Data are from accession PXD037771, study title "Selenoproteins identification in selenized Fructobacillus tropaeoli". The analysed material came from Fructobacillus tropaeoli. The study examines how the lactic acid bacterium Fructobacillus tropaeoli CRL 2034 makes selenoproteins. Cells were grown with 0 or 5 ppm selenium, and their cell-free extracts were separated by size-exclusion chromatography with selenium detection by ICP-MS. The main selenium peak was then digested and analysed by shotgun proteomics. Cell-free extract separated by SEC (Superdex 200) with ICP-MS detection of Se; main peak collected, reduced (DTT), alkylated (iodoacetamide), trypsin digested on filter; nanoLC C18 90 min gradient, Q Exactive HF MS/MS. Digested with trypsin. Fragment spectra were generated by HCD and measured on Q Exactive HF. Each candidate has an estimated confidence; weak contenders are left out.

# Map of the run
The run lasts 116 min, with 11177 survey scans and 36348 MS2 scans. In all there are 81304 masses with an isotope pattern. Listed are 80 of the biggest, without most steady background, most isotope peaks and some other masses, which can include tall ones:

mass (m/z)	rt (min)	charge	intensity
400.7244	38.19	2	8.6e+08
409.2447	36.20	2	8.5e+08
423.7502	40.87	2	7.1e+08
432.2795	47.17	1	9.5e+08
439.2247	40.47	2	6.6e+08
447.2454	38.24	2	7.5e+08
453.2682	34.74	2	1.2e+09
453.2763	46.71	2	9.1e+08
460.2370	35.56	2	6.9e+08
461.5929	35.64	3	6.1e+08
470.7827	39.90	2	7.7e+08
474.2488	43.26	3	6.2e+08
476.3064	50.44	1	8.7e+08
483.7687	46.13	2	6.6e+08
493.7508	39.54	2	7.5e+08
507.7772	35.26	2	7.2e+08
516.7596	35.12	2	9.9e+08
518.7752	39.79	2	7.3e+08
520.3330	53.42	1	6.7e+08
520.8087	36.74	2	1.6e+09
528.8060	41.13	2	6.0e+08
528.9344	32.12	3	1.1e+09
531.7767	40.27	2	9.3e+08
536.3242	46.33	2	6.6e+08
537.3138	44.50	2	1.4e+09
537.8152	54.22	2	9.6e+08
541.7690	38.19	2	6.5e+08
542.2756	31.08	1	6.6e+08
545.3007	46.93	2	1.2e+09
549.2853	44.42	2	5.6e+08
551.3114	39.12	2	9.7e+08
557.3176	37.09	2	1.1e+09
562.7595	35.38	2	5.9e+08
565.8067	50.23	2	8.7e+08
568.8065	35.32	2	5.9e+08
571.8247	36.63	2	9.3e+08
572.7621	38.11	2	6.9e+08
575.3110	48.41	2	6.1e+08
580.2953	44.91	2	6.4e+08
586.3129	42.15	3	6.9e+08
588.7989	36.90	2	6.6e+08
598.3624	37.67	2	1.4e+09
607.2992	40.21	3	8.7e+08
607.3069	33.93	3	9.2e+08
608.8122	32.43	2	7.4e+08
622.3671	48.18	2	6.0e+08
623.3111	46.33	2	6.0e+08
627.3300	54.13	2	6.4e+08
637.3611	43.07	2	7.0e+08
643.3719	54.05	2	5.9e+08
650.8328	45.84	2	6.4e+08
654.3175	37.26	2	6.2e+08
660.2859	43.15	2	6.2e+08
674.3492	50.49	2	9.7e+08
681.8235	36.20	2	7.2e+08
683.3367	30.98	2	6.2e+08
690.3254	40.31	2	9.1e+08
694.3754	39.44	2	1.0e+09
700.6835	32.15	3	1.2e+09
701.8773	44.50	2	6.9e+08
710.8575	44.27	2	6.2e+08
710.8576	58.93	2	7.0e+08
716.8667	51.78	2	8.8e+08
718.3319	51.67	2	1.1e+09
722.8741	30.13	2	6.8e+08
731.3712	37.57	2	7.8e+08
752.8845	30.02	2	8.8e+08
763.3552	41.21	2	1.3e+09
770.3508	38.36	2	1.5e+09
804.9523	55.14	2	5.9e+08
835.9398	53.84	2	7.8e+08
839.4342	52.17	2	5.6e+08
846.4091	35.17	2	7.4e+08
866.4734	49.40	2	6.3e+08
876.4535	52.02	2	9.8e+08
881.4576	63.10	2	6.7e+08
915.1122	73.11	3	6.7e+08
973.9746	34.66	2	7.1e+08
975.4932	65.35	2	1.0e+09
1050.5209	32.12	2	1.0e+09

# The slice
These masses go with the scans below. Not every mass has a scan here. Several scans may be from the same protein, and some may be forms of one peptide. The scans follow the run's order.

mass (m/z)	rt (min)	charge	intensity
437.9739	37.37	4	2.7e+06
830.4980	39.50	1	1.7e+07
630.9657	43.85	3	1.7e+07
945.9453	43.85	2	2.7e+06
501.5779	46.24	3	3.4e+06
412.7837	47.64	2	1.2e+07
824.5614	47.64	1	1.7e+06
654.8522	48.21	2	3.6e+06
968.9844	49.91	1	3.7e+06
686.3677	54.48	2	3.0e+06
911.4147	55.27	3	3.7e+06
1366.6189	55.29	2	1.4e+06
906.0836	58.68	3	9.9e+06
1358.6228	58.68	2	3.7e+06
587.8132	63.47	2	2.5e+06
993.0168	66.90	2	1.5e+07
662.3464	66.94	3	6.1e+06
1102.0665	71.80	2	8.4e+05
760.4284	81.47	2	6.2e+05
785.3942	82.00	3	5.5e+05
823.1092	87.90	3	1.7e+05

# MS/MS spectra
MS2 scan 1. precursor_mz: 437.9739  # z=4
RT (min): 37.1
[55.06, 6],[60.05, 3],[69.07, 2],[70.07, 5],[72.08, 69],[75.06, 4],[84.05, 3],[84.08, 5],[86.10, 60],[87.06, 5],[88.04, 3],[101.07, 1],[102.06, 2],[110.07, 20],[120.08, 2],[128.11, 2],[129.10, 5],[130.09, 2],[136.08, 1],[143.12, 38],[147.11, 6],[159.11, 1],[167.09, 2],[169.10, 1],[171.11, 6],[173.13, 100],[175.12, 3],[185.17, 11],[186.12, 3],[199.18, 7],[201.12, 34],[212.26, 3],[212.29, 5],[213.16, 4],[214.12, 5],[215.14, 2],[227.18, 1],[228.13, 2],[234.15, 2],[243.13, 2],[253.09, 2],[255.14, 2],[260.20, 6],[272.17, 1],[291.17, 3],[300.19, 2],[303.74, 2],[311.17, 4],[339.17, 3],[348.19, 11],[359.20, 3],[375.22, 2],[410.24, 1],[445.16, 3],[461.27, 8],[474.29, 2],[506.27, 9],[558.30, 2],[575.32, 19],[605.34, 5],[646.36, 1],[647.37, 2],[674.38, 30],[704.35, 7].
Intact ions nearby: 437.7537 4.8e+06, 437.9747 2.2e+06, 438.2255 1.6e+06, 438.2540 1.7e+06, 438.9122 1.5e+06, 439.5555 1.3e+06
Peaks accounted for:
175.12: y1+
272.17: y2+
359.20: y3+
506.27: y4+
605.34: y5+
704.35: y12++
213.16: b2+
255.14: y2-NH3+
185.17: a2+
60.05: imm. S
70.07: imm. P
72.08: imm. V
84.05: imm. E-H2O
86.10: imm. L/I
88.04: imm. D
101.07: imm. Q
102.06: imm. E
110.07: imm. H
120.08: imm. F
First choice: VLEEHDQVGHVFSPR
Est. probability: 99%
Also possible: n/a
Protein: Nucleoside 2-deoxyribosyltransferase (RCL) (R53137_KAKDMLNK_00635, A0ABM9MSS3)

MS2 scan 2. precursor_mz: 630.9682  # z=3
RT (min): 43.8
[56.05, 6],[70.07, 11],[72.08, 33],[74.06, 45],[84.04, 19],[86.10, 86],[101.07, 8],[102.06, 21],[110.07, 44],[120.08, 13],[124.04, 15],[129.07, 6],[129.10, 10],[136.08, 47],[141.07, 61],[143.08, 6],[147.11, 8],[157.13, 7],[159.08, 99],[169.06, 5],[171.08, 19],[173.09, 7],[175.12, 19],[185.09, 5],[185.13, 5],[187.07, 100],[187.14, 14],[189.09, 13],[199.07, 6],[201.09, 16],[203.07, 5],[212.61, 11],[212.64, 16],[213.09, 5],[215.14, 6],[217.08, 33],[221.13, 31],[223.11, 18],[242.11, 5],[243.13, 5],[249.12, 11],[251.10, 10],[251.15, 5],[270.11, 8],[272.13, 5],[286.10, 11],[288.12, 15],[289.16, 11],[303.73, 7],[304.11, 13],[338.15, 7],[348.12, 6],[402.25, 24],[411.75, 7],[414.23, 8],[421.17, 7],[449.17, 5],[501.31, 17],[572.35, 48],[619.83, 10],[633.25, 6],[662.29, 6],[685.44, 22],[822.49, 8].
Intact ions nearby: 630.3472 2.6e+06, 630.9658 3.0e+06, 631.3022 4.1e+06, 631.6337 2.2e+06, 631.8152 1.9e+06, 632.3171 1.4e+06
Peaks accounted for:
175.12: y1+
289.16: y2+
402.25: y3+
501.31: y4+
572.35: y5+
685.44: y6+
822.49: y7+
411.75: y7++
619.83: y11++
187.07: b2+
288.12: b3+
272.13: y2-NH3+
169.06: b2-H2O+
270.11: b3-H2O+
159.08: a2+
157.13: int(LA-CO)
173.09: int(AE-CO)
185.13: int(LA)
189.09: int(TD-CO)
199.07: int(TD-H2O)
201.09: int(AE)
203.07: int(DS)
217.08: int(TD)
223.11: int(SY-CO)
251.10: int(SY)
251.15: int(HL)
286.10: int(TDS-H2O)
304.11: int(TDS)
338.15: int(AEH)
72.08: imm. V
74.06: imm. T
84.04: imm. E-H2O
86.10: imm. L/I
102.06: imm. E
110.07: imm. H
136.08: imm. Y
First choice: GETDSYTDAEHLAVLNR
Est. probability: 99%
Also possible: n/a
Protein: Putative gluconeogenesis factor (FTRO_0060380, A0A3F3H4D4)

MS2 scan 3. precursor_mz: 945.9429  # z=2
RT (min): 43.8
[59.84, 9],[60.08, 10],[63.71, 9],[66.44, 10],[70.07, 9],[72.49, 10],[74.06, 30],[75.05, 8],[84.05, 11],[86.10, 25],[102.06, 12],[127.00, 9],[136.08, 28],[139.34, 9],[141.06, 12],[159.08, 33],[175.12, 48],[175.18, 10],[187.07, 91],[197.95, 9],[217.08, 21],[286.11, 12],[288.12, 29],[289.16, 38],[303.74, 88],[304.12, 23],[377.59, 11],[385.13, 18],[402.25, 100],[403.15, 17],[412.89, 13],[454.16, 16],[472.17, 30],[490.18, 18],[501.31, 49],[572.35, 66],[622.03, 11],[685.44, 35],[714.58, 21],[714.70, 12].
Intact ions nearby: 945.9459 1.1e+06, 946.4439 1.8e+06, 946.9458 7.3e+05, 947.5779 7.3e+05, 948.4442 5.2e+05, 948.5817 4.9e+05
Same neutral mass as scan 2, at another charge and at about the same time. The peaks in common include that scan's b2+, b3+, y1+, y2+, y3+, y4+, y5+ and y6+.
Peaks accounted for:
175.12: y1+
289.16: y2+
402.25: y3+
501.31: y4+
572.35: y5+
685.44: y6+
187.07: b2+
288.12: b3+
403.15: b4+
490.18: b5+
385.13: b4-H2O+
472.17: b5-H2O+
159.08: a2+
217.08: int(TD)
286.11: int(TDS-H2O)
304.12: int(TDS)
74.06: imm. T
84.05: imm. E-H2O
86.10: imm. L/I
102.06: imm. E
136.08: imm. Y
First choice: GETDSYTDAEHLAVLNR
Est. probability: 99%
Also possible: n/a
Protein: Putative gluconeogenesis factor (FTRO_0060380, A0A3F3H4D4)

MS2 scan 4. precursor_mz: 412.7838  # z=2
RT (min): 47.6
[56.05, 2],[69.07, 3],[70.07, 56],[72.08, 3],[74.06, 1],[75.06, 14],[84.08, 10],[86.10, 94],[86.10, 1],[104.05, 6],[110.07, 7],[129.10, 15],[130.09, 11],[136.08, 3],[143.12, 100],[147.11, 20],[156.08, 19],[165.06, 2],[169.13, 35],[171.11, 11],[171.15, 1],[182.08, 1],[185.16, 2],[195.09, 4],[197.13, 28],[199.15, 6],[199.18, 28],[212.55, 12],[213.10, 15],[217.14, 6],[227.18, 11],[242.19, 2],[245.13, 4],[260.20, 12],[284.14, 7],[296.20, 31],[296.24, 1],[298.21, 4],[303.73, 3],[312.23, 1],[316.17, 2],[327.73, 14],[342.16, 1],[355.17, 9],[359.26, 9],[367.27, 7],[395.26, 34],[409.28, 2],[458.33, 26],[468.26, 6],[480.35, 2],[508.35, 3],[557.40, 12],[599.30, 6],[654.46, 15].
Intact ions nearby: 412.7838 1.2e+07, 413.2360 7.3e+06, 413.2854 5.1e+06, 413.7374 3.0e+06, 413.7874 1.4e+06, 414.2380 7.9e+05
Peaks accounted for:
147.11: y1+
260.20: y2+
359.26: y3+
458.33: y4+
557.40: y5+
654.46: y6+
327.73: y6++
171.11: b2+
129.10: y1-H2O+
130.09: y1-NH3+
242.19: y2-H2O+
143.12: a2+
169.13: int(PV-CO)
197.13: int(PV)
296.20: int(PVV)
298.21: int(VVV)
312.23: int(VVI)
395.26: int(PVVV)
409.28: int(IPVV)
508.35: int(PVVVI)
70.07: imm. P
72.08: imm. V
84.08: imm. K-NH3
86.10: imm. L/I
First choice: GIPVVVIK
Est. probability: 99%
Also possible: n/a
Protein: Nucleoside 2-deoxyribosyltransferase (RCL) (R53137_KAKDMLNK_00635, A0ABM9MSS3)

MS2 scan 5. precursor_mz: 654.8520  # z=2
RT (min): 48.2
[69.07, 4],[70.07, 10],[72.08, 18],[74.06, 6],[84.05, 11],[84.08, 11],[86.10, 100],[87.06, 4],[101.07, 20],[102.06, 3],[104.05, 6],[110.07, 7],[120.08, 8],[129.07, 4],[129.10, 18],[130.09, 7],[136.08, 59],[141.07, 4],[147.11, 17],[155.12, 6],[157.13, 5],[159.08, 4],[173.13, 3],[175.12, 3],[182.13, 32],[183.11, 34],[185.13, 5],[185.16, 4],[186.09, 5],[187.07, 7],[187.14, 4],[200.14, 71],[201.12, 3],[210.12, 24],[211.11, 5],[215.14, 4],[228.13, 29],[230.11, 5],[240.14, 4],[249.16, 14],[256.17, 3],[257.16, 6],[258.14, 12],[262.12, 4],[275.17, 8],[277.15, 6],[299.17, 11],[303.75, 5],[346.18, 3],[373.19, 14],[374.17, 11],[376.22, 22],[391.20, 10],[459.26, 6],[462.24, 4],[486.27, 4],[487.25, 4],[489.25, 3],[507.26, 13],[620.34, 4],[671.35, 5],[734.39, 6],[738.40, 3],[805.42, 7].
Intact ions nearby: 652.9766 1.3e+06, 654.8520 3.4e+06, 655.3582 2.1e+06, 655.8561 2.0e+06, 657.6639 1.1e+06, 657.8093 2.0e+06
Peaks accounted for:
147.11: y1+
275.17: y2+
376.22: y3+
507.26: y4+
620.34: y5+
734.39: y6+
805.42: y7+
228.13: b2+
391.20: b3+
129.10: y1-H2O+
130.09: y1-NH3+
257.16: y2-H2O+
258.14: y2-NH3+
489.25: y4-H2O+
210.12: b2-H2O+
211.11: b2-NH3+
373.19: b3-H2O+
374.17: b3-NH3+
486.27: b4-H2O+
487.25: b4-NH3+
671.35: b6-H2O+
101.07: a1+
200.14: a2+
157.13: int(IA-CO)
185.13: int(IA)
186.09: int(AN)
230.11: int(TQ)
249.16: int(YI-CO)
277.15: int(YI)
299.17: int(IAN)
346.18: int(IMT)
462.24: int(YIAN)
72.08: imm. V
74.06: imm. T
84.05: imm. Q-NH3
84.08: imm. K-NH3
86.10: imm. L/I
87.06: imm. N
104.05: imm. M
136.08: imm. Y
First choice: QVYIANIMTQK
Est. probability: 99%
Also possible: n/a
Protein: Putative gluconeogenesis factor (FTRO_0060380, A0A3F3H4D4)

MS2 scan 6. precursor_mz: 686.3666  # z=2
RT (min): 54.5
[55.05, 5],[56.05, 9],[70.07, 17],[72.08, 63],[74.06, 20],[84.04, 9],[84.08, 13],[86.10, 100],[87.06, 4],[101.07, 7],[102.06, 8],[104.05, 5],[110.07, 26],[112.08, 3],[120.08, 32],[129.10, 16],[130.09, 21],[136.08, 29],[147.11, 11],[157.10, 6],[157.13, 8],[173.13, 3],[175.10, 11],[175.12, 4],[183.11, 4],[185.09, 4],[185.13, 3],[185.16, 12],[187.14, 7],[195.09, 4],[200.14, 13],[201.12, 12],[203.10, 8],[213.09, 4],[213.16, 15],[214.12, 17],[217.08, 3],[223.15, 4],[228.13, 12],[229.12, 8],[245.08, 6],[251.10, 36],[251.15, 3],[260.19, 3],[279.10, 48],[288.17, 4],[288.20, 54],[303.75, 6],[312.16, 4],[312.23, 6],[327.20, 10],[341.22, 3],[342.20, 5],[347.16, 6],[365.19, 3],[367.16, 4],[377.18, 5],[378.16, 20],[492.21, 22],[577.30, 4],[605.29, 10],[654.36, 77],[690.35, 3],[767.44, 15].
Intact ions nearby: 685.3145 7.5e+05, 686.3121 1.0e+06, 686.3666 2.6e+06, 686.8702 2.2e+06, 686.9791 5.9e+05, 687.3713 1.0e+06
Peaks accounted for:
175.12: y1+
288.20: y2+
654.36: y6+
767.44: y7+
279.10: b2+
378.16: b3+
492.21: b4+
605.29: b5+
251.10: a2+
577.30: a5+
200.14: int(NI-CO)
201.12: int(DI-CO)
214.12: int(VN)
228.13: int(NI)
229.12: int(DI)
327.20: int(VNI)
341.22: int(NII)
367.16: int(PPGD)
377.18: int(YVN)
70.07: imm. P
72.08: imm. V
86.10: imm. L/I
87.06: imm. N
136.08: imm. Y
First choice: DYVNIIPPGDIR
Est. probability: 99%
Also possible: n/a
Protein: Putative gluconeogenesis factor (FTRO_0060380, A0A3F3H4D4)

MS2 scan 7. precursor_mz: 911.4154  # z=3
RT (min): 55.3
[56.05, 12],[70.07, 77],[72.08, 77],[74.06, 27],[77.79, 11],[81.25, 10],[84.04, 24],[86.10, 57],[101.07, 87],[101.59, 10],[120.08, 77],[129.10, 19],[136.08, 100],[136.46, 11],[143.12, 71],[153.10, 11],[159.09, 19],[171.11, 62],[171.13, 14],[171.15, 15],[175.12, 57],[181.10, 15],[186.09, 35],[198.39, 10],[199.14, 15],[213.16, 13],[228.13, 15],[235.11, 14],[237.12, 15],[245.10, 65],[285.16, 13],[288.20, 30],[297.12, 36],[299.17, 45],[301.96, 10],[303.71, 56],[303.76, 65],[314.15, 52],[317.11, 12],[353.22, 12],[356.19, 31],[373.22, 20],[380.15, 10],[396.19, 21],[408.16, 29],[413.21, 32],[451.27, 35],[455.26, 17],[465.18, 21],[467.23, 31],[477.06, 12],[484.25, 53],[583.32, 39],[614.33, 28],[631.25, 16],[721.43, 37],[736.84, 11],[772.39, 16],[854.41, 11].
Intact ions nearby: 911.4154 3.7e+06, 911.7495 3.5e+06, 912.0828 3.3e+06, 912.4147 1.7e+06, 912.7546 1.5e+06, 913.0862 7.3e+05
Peaks accounted for:
175.12: y1+
288.20: y2+
451.27: y3+
614.33: y4+
772.39: y6+
171.11: b2+
299.17: b3+
356.19: b4+
484.25: b5+
583.32: b6+
153.10: b2-H2O+
467.23: b5-NH3+
143.12: a2+
186.09: int(QG)
228.13: int(VQ)
245.10: int(PM[Oxidation])
314.15: int(QGQ)
380.15: int(TYD)
408.16: int(PM[Oxidation]Y)
413.21: int(VQGQ)
465.18: int(PM[Oxidation]YG)
70.07: imm. P
72.08: imm. V
74.06: imm. T
84.04: imm. Q-NH3
86.10: imm. L/I
101.07: imm. Q
120.08: imm. F
136.08: imm. Y
First choice: AVQGQVPM[Oxidation]YGTTYDFGNDGTYYLR
Est. probability: 90%
Also possible: n/a
Protein: Levansucrase (levS, A0A3F3H253)

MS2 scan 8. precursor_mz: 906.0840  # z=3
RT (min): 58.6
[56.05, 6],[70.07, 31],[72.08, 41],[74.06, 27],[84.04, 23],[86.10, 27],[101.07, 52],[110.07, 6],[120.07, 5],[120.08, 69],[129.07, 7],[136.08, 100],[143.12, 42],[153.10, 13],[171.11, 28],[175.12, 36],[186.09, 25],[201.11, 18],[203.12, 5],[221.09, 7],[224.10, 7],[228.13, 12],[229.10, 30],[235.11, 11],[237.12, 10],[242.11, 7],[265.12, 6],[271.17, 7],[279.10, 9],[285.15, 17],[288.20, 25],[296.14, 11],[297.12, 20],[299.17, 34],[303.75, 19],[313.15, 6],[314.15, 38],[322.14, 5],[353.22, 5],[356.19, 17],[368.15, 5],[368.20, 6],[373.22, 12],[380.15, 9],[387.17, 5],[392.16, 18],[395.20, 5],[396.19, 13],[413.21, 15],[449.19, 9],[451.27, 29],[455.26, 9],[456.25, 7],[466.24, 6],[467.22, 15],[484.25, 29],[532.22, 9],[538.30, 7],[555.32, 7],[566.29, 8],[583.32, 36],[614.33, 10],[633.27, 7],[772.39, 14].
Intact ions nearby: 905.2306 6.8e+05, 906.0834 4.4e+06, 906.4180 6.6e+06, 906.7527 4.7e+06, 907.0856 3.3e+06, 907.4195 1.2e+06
Compared with scan 7, the neutral mass is about 15.99 Da lighter. The peaks in common include scan 7's b4+, b5+, b6+, y1+, y2+, y3+, y4+ and y6+.
Peaks accounted for:
175.12: y1+
288.20: y2+
451.27: y3+
614.33: y4+
772.39: y6+
171.11: b2+
299.17: b3+
356.19: b4+
484.25: b5+
583.32: b6+
153.10: b2-H2O+
466.24: b5-H2O+
467.22: b5-NH3+
566.29: b6-NH3+
143.12: a2+
271.17: a3+
456.25: a5+
555.32: a6+
186.09: int(QG)
201.11: int(PM-CO)
221.09: int(YG)
228.13: int(VQ)
229.10: int(PM)
237.12: int(TY-CO)
265.12: int(TY)
279.10: int(YD)
285.15: int(VQG)
314.15: int(QGQ)
322.14: int(YGT)
380.15: int(TYD)
392.16: int(PMY)
413.21: int(VQGQ)
70.07: imm. P
72.08: imm. V
74.06: imm. T
84.04: imm. Q-NH3
86.10: imm. L/I
101.07: imm. Q
120.08: imm. F
136.08: imm. Y
First choice: AVQGQVPMYGTTYDFGNDGTYYLR
Est. probability: 90%
Also possible: n/a
Protein: Levansucrase (levS, A0A3F3H253)

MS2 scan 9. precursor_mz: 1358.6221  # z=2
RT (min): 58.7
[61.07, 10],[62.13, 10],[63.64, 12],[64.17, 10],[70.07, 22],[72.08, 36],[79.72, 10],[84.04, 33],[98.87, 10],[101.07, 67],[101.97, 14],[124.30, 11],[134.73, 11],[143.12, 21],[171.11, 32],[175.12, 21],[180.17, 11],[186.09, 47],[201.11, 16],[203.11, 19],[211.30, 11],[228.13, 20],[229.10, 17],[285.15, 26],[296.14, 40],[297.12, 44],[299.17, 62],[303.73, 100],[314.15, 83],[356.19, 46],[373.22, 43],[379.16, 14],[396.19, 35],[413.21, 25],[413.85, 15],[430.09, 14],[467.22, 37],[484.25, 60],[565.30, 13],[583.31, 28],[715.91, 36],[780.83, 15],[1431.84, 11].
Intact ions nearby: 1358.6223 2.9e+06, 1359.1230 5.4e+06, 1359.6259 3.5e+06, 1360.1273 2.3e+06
Same neutral mass as scan 8, in a different charge state and at about the same time. Shared peaks include scan 8's b2+, b3+, b4+, b5+, b6+ and y1+.
Peaks accounted for:
175.12: y1+
171.11: b2+
299.17: b3+
356.19: b4+
484.25: b5+
583.31: b6+
467.22: b5-NH3+
143.12: a2+
285.15: int(VQG)
314.15: int(QGQ)
413.21: int(VQGQ)
70.07: imm. P
72.08: imm. V
84.04: imm. Q-NH3
101.07: imm. Q
First choice: AVQGQVPMYGTTYDFGNDGTYYLR
Est. probability: 90%
Also possible: n/a
Protein: Levansucrase (levS, A0A3F3H253)

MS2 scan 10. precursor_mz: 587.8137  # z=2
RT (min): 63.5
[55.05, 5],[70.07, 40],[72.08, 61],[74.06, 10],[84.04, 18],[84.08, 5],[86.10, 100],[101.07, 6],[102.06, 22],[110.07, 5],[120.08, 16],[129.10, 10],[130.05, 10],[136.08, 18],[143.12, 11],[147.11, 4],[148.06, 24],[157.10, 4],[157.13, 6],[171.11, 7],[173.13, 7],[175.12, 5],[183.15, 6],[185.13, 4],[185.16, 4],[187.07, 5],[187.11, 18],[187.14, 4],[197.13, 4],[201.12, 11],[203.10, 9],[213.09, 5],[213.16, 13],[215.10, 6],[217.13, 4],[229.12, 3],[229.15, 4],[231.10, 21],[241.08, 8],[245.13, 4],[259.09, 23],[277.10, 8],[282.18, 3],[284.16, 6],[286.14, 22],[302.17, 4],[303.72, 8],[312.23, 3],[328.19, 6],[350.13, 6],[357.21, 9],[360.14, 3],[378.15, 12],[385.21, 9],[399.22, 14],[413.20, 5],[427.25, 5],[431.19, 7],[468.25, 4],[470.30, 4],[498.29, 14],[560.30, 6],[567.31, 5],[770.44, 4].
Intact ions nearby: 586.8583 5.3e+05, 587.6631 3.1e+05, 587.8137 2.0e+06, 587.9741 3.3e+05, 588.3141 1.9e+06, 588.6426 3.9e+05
Peaks accounted for:
148.06: y1+
277.10: y2+
378.15: y3+
171.11: b2+
286.14: b3+
385.21: b4+
498.29: b5+
130.05: y1-H2O+
259.09: y2-H2O+
360.14: y3-H2O+
143.12: a2+
357.21: a4+
470.30: a5+
173.13: int(SL-CO)
185.16: int(VL-CO)
187.07: int(AD)
187.11: int(VS)
201.12: int(SL)
203.10: int(TE-CO)
213.09: int(TE-H2O)
213.16: int(VL)
215.10: int(DV)
231.10: int(TE)
284.16: int(SLT-H2O)
302.17: int(SLT)
312.23: int(VLV)
328.19: int(DVL)
399.22: int(ADVL)
427.25: int(DVLV)
72.08: imm. V
74.06: imm. T
84.04: imm. E-H2O
86.10: imm. L/I
102.06: imm. E
First choice: VADVLVSLTEE
Est. probability: 99%
Also possible: n/a
Protein: Putative gluconeogenesis factor (FTRO_0060380, A0A3F3H4D4)

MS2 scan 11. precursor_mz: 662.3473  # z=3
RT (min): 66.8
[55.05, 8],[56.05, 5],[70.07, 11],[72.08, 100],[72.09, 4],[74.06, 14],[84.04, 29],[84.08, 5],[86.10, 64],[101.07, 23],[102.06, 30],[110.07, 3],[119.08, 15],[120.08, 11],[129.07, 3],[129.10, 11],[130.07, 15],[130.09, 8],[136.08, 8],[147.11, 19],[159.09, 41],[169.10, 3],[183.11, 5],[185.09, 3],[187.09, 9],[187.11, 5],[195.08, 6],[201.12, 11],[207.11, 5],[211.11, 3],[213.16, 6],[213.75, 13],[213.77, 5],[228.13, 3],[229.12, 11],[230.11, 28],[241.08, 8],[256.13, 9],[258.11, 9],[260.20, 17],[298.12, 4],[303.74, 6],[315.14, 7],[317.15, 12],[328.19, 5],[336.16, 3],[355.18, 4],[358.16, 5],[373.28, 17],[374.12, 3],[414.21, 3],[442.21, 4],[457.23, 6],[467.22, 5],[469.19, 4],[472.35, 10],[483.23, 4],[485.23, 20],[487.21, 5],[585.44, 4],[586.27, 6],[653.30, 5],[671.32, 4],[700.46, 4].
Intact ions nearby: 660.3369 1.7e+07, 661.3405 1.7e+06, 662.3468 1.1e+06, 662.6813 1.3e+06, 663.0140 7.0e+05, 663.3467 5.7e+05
Peaks accounted for:
147.11: y1+
74.06: y1++
260.20: y2+
373.28: y3+
472.35: y4+
585.44: y5+
700.46: y6+
230.11: b2+
317.15: b3+
485.23: b5+
671.32: b6+
129.10: y1-H2O+
130.09: y1-NH3+
467.22: b5-H2O+
653.30: b6-H2O+
169.10: int(PA)
185.09: int(SP)
201.12: int(EV-CO)
211.11: int(EV-H2O)
213.16: int(IV)
229.12: int(EV)
256.13: int(SPA)
315.14: int(WQ)
328.19: int(DIV)
355.18: int(PAW)
358.16: int(EVE)
374.12: int(EED)
442.21: int(SPAW)
457.23: int(EDIV)
483.23: int(PAWQ)
487.21: int(EVEE)
70.07: imm. P
72.08: imm. V
84.04: imm. E-H2O
84.08: imm. K-NH3
86.10: imm. L/I
101.07: imm. Q
102.06: imm. E
159.09: imm. W
First choice: TQSPAWQEVEEDIVILK
Est. probability: 99%
Also possible: n/a
Protein: Phosphoenolpyruvate carboxylase (ppcA, A0A3F3H8B0)

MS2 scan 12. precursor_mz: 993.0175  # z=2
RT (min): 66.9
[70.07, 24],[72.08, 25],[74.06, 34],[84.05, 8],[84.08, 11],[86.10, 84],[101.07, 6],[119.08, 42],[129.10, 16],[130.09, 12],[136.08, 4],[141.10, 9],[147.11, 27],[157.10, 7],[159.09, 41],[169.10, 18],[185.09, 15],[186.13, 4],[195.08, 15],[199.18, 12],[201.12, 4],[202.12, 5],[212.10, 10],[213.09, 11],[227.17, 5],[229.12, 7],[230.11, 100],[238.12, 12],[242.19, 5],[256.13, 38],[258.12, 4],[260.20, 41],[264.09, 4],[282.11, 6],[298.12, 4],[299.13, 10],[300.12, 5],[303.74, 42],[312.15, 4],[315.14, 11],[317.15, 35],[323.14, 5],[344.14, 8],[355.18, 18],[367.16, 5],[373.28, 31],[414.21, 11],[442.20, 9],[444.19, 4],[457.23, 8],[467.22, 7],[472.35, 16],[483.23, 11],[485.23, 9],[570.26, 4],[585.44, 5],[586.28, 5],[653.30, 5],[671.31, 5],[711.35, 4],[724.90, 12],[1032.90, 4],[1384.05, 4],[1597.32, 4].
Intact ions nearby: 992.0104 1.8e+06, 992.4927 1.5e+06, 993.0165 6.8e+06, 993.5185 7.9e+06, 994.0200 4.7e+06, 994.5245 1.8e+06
The same neutral mass as scan 11, at another charge and at about the same time. Shared peaks include scan 11's b3+, b5+, b6+, y1+, y2+, y3+, y4+ and y5+.
Peaks accounted for:
147.11: y1+
260.20: y2+
373.28: y3+
472.35: y4+
585.44: y5+
230.11: b2+
317.15: b3+
485.23: b5+
671.31: b6+
129.10: y1-H2O+
130.09: y1-NH3+
242.19: y2-H2O+
212.10: b2-H2O+
213.09: b2-NH3+
299.13: b3-H2O+
300.12: b3-NH3+
467.22: b5-H2O+
653.30: b6-H2O+
74.06: a1+
202.12: a2+
141.10: int(PA-CO)
157.10: int(SP-CO)
169.10: int(PA)
185.09: int(SP)
199.18: int(IL-CO)
201.12: int(EV-CO)
227.17: int(IL)
229.12: int(EV)
238.12: int(SPA-H2O)
256.13: int(SPA)
258.12: int(AW)
315.14: int(WQ)
355.18: int(PAW)
444.19: int(WQE)
457.23: int(EDIV)
483.23: int(PAWQ)
711.35: int(PAWQEV)
70.07: imm. P
72.08: imm. V
84.05: imm. E-H2O
84.08: imm. K-NH3
86.10: imm. L/I
101.07: imm. Q
159.09: imm. W
First choice: TQSPAWQEVEEDIVILK
Est. probability: 99%
Also possible: n/a
Protein: Phosphoenolpyruvate carboxylase (ppcA, A0A3F3H8B0)

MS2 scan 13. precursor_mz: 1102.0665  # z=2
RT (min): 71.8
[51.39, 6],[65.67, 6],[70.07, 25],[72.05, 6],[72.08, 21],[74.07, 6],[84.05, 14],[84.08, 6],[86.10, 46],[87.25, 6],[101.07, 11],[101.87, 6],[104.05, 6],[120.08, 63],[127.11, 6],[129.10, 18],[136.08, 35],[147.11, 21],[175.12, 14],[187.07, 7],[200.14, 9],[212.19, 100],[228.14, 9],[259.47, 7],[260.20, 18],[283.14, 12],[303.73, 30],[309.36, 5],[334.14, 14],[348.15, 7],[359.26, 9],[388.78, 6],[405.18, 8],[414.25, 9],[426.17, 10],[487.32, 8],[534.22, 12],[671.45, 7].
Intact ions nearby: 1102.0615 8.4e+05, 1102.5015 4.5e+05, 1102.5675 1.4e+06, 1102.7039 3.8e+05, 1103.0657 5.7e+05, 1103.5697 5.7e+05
Peaks accounted for:
147.11: y1+
260.20: y2+
359.26: y3+
487.32: y4+
671.45: y6+
187.07: b2+
334.14: b3+
405.18: b4+
534.22: b5+
129.10: y1-H2O+
200.14: int(QV-CO)
228.14: int(QV)
348.15: int(FAE)
72.08: imm. V
84.05: imm. E-H2O
84.08: imm. K-NH3
86.10: imm. L/I
101.07: imm. Q
120.08: imm. F
136.08: imm. Y
First choice: ADFAELAHYVNWDALQVLK
Est. probability: 99%
Also possible: n/a
Protein: Phosphoenolpyruvate carboxylase (ppcA, A0A3F3H8B0)

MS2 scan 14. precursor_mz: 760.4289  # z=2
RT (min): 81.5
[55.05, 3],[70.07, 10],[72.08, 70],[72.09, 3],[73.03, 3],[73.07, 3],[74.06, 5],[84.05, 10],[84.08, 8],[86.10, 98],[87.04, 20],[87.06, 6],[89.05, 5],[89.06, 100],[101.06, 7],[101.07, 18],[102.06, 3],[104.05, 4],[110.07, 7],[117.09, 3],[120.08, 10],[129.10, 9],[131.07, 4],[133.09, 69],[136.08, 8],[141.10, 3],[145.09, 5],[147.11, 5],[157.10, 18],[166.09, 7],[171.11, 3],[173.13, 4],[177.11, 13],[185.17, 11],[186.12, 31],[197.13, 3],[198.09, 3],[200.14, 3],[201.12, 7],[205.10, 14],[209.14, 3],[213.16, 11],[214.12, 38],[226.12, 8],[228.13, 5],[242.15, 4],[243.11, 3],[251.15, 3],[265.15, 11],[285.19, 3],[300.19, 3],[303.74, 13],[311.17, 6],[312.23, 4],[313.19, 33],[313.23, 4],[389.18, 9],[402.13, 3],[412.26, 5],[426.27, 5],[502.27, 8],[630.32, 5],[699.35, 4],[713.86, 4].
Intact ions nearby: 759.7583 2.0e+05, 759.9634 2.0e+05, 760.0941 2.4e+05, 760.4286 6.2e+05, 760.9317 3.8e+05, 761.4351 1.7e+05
Peaks accounted for: -
First choice: unidentified

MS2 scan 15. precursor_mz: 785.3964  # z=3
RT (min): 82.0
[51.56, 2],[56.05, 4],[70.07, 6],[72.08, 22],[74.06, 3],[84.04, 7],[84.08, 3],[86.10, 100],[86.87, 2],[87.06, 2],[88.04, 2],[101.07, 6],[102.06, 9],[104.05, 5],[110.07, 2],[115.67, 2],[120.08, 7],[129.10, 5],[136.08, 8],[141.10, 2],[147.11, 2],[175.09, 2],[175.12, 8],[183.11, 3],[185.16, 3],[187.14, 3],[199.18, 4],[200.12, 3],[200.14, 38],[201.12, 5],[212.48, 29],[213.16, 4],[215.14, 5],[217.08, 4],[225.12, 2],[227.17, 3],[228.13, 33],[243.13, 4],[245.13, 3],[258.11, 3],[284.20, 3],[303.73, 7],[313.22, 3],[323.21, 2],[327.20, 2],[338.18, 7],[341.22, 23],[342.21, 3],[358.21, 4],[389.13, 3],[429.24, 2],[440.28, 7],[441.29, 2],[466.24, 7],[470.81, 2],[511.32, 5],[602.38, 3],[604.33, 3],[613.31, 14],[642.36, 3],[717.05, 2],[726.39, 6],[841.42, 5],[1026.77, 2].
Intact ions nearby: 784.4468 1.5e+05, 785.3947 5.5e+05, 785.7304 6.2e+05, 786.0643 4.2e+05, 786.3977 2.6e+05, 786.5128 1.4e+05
Peaks accounted for:
175.12: y1+
338.18: y2+
466.24: y3+
613.31: y4+
726.39: y5+
841.42: y6+
228.13: b2+
341.22: b3+
440.28: b4+
511.32: b5+
642.36: b6+
323.21: b3-H2O+
87.06: a1+
200.14: a2+
313.22: a3+
185.16: int(LV-CO)
199.18: int(IL-CO)
213.16: int(LV)
215.14: int(EL-CO)
217.08: int(SE)
225.12: int(EL-H2O)
227.17: int(IL)
243.13: int(EL)
258.11: int(QE)
284.20: int(LVA)
389.13: int(SEGD)
72.08: imm. V
84.04: imm. E-H2O
86.10: imm. L/I
88.04: imm. D
101.07: imm. Q
102.06: imm. E
104.05: imm. M
120.08: imm. F
136.08: imm. Y
First choice: NILVAMSEGDQELLDLFQYR
Est. probability: 99%
Also possible: n/a
Protein: Putative gluconeogenesis factor (FTRO_0060380, A0A3F3H4D4)

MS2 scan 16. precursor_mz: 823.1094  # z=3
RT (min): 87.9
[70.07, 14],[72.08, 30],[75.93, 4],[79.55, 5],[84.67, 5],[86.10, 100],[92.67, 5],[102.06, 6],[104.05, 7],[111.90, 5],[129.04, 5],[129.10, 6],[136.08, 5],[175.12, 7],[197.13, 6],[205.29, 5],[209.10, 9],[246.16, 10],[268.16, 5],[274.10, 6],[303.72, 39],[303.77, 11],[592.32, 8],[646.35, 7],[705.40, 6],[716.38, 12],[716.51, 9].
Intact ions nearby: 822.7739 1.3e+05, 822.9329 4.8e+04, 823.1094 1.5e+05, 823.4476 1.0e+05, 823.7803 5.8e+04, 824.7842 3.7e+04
Peaks accounted for:
175.12: y1+
246.16: y2+
646.35: y6+
209.10: b2+
592.32: b6+
705.40: b7+
79.55: y1-NH3++
274.10: int(TGD)
72.08: imm. V
86.10: imm. L/I
102.06: imm. E
104.05: imm. M
First choice: HAVGNLLIAALTEMTGDISEAIAR at M+1
Est. probability: 75%
Also possible: n/a
Protein: Putative gluconeogenesis factor (FTRO_0060380, A0A3F3H4D4), if the peptide is right

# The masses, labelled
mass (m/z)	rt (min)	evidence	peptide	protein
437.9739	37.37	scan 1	VLEEHDQVGHVFSPR	Nucleoside 2-deoxyribosyltransferase (RCL) (A0ABM9MSS3)
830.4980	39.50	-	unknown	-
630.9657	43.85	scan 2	GETDSYTDAEHLAVLNR	Putative gluconeogenesis factor (A0A3F3H4D4)
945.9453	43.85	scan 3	GETDSYTDAEHLAVLNR	Putative gluconeogenesis factor (A0A3F3H4D4)
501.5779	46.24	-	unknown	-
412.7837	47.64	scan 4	GIPVVVIK	Nucleoside 2-deoxyribosyltransferase (RCL) (A0ABM9MSS3)
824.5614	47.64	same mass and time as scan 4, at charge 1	GIPVVVIK	Nucleoside 2-deoxyribosyltransferase (RCL) (A0ABM9MSS3)
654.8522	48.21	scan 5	QVYIANIMTQK	Putative gluconeogenesis factor (A0A3F3H4D4)
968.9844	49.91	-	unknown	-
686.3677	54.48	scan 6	DYVNIIPPGDIR	Putative gluconeogenesis factor (A0A3F3H4D4)
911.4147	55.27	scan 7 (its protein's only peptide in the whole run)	AVQGQVPM[Oxidation]YGTTYDFGNDGTYYLR	levS (rests on one peptide)
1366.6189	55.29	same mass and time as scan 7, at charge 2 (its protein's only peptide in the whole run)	AVQGQVPM[Oxidation]YGTTYDFGNDGTYYLR	levS (rests on one peptide)
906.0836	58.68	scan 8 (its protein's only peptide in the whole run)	AVQGQVPMYGTTYDFGNDGTYYLR	levS (rests on one peptide)
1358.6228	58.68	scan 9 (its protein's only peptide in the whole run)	AVQGQVPMYGTTYDFGNDGTYYLR	levS (rests on one peptide)
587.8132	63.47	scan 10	VADVLVSLTEE	Putative gluconeogenesis factor (A0A3F3H4D4)
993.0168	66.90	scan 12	TQSPAWQEVEEDIVILK	ppcA
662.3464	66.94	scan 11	TQSPAWQEVEEDIVILK	ppcA
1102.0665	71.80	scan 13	ADFAELAHYVNWDALQVLK	ppcA
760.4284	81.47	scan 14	unknown	-
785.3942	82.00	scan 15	NILVAMSEGDQELLDLFQYR	Putative gluconeogenesis factor (A0A3F3H4D4)
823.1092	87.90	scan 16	HAVGNLLIAALTEMTGDISEAIAR at M+1 (uncertain)	Putative gluconeogenesis factor (A0A3F3H4D4), if the peptide is right

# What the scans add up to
- Scans 1 and 4: 2 peptides of Nucleoside 2-deoxyribosyltransferase (RCL) (R53137_KAKDMLNK_00635, A0ABM9MSS3). These scans cover residues 26-40 and 98-105 of its 148 residues.
- Scans 2, 3, 5, 6, 10 and 15: 5 peptides of Putative gluconeogenesis factor (FTRO_0060380, A0A3F3H4D4). These scans cover residues 46-77, 216-243 and 311-321 of its 321 residues. Scan 16 may belong here too.
- Scans 11, 12 and 13: 2 peptides of Phosphoenolpyruvate carboxylase (ppcA, A0A3F3H8B0). These scans cover residues 420-455 of its 505 residues.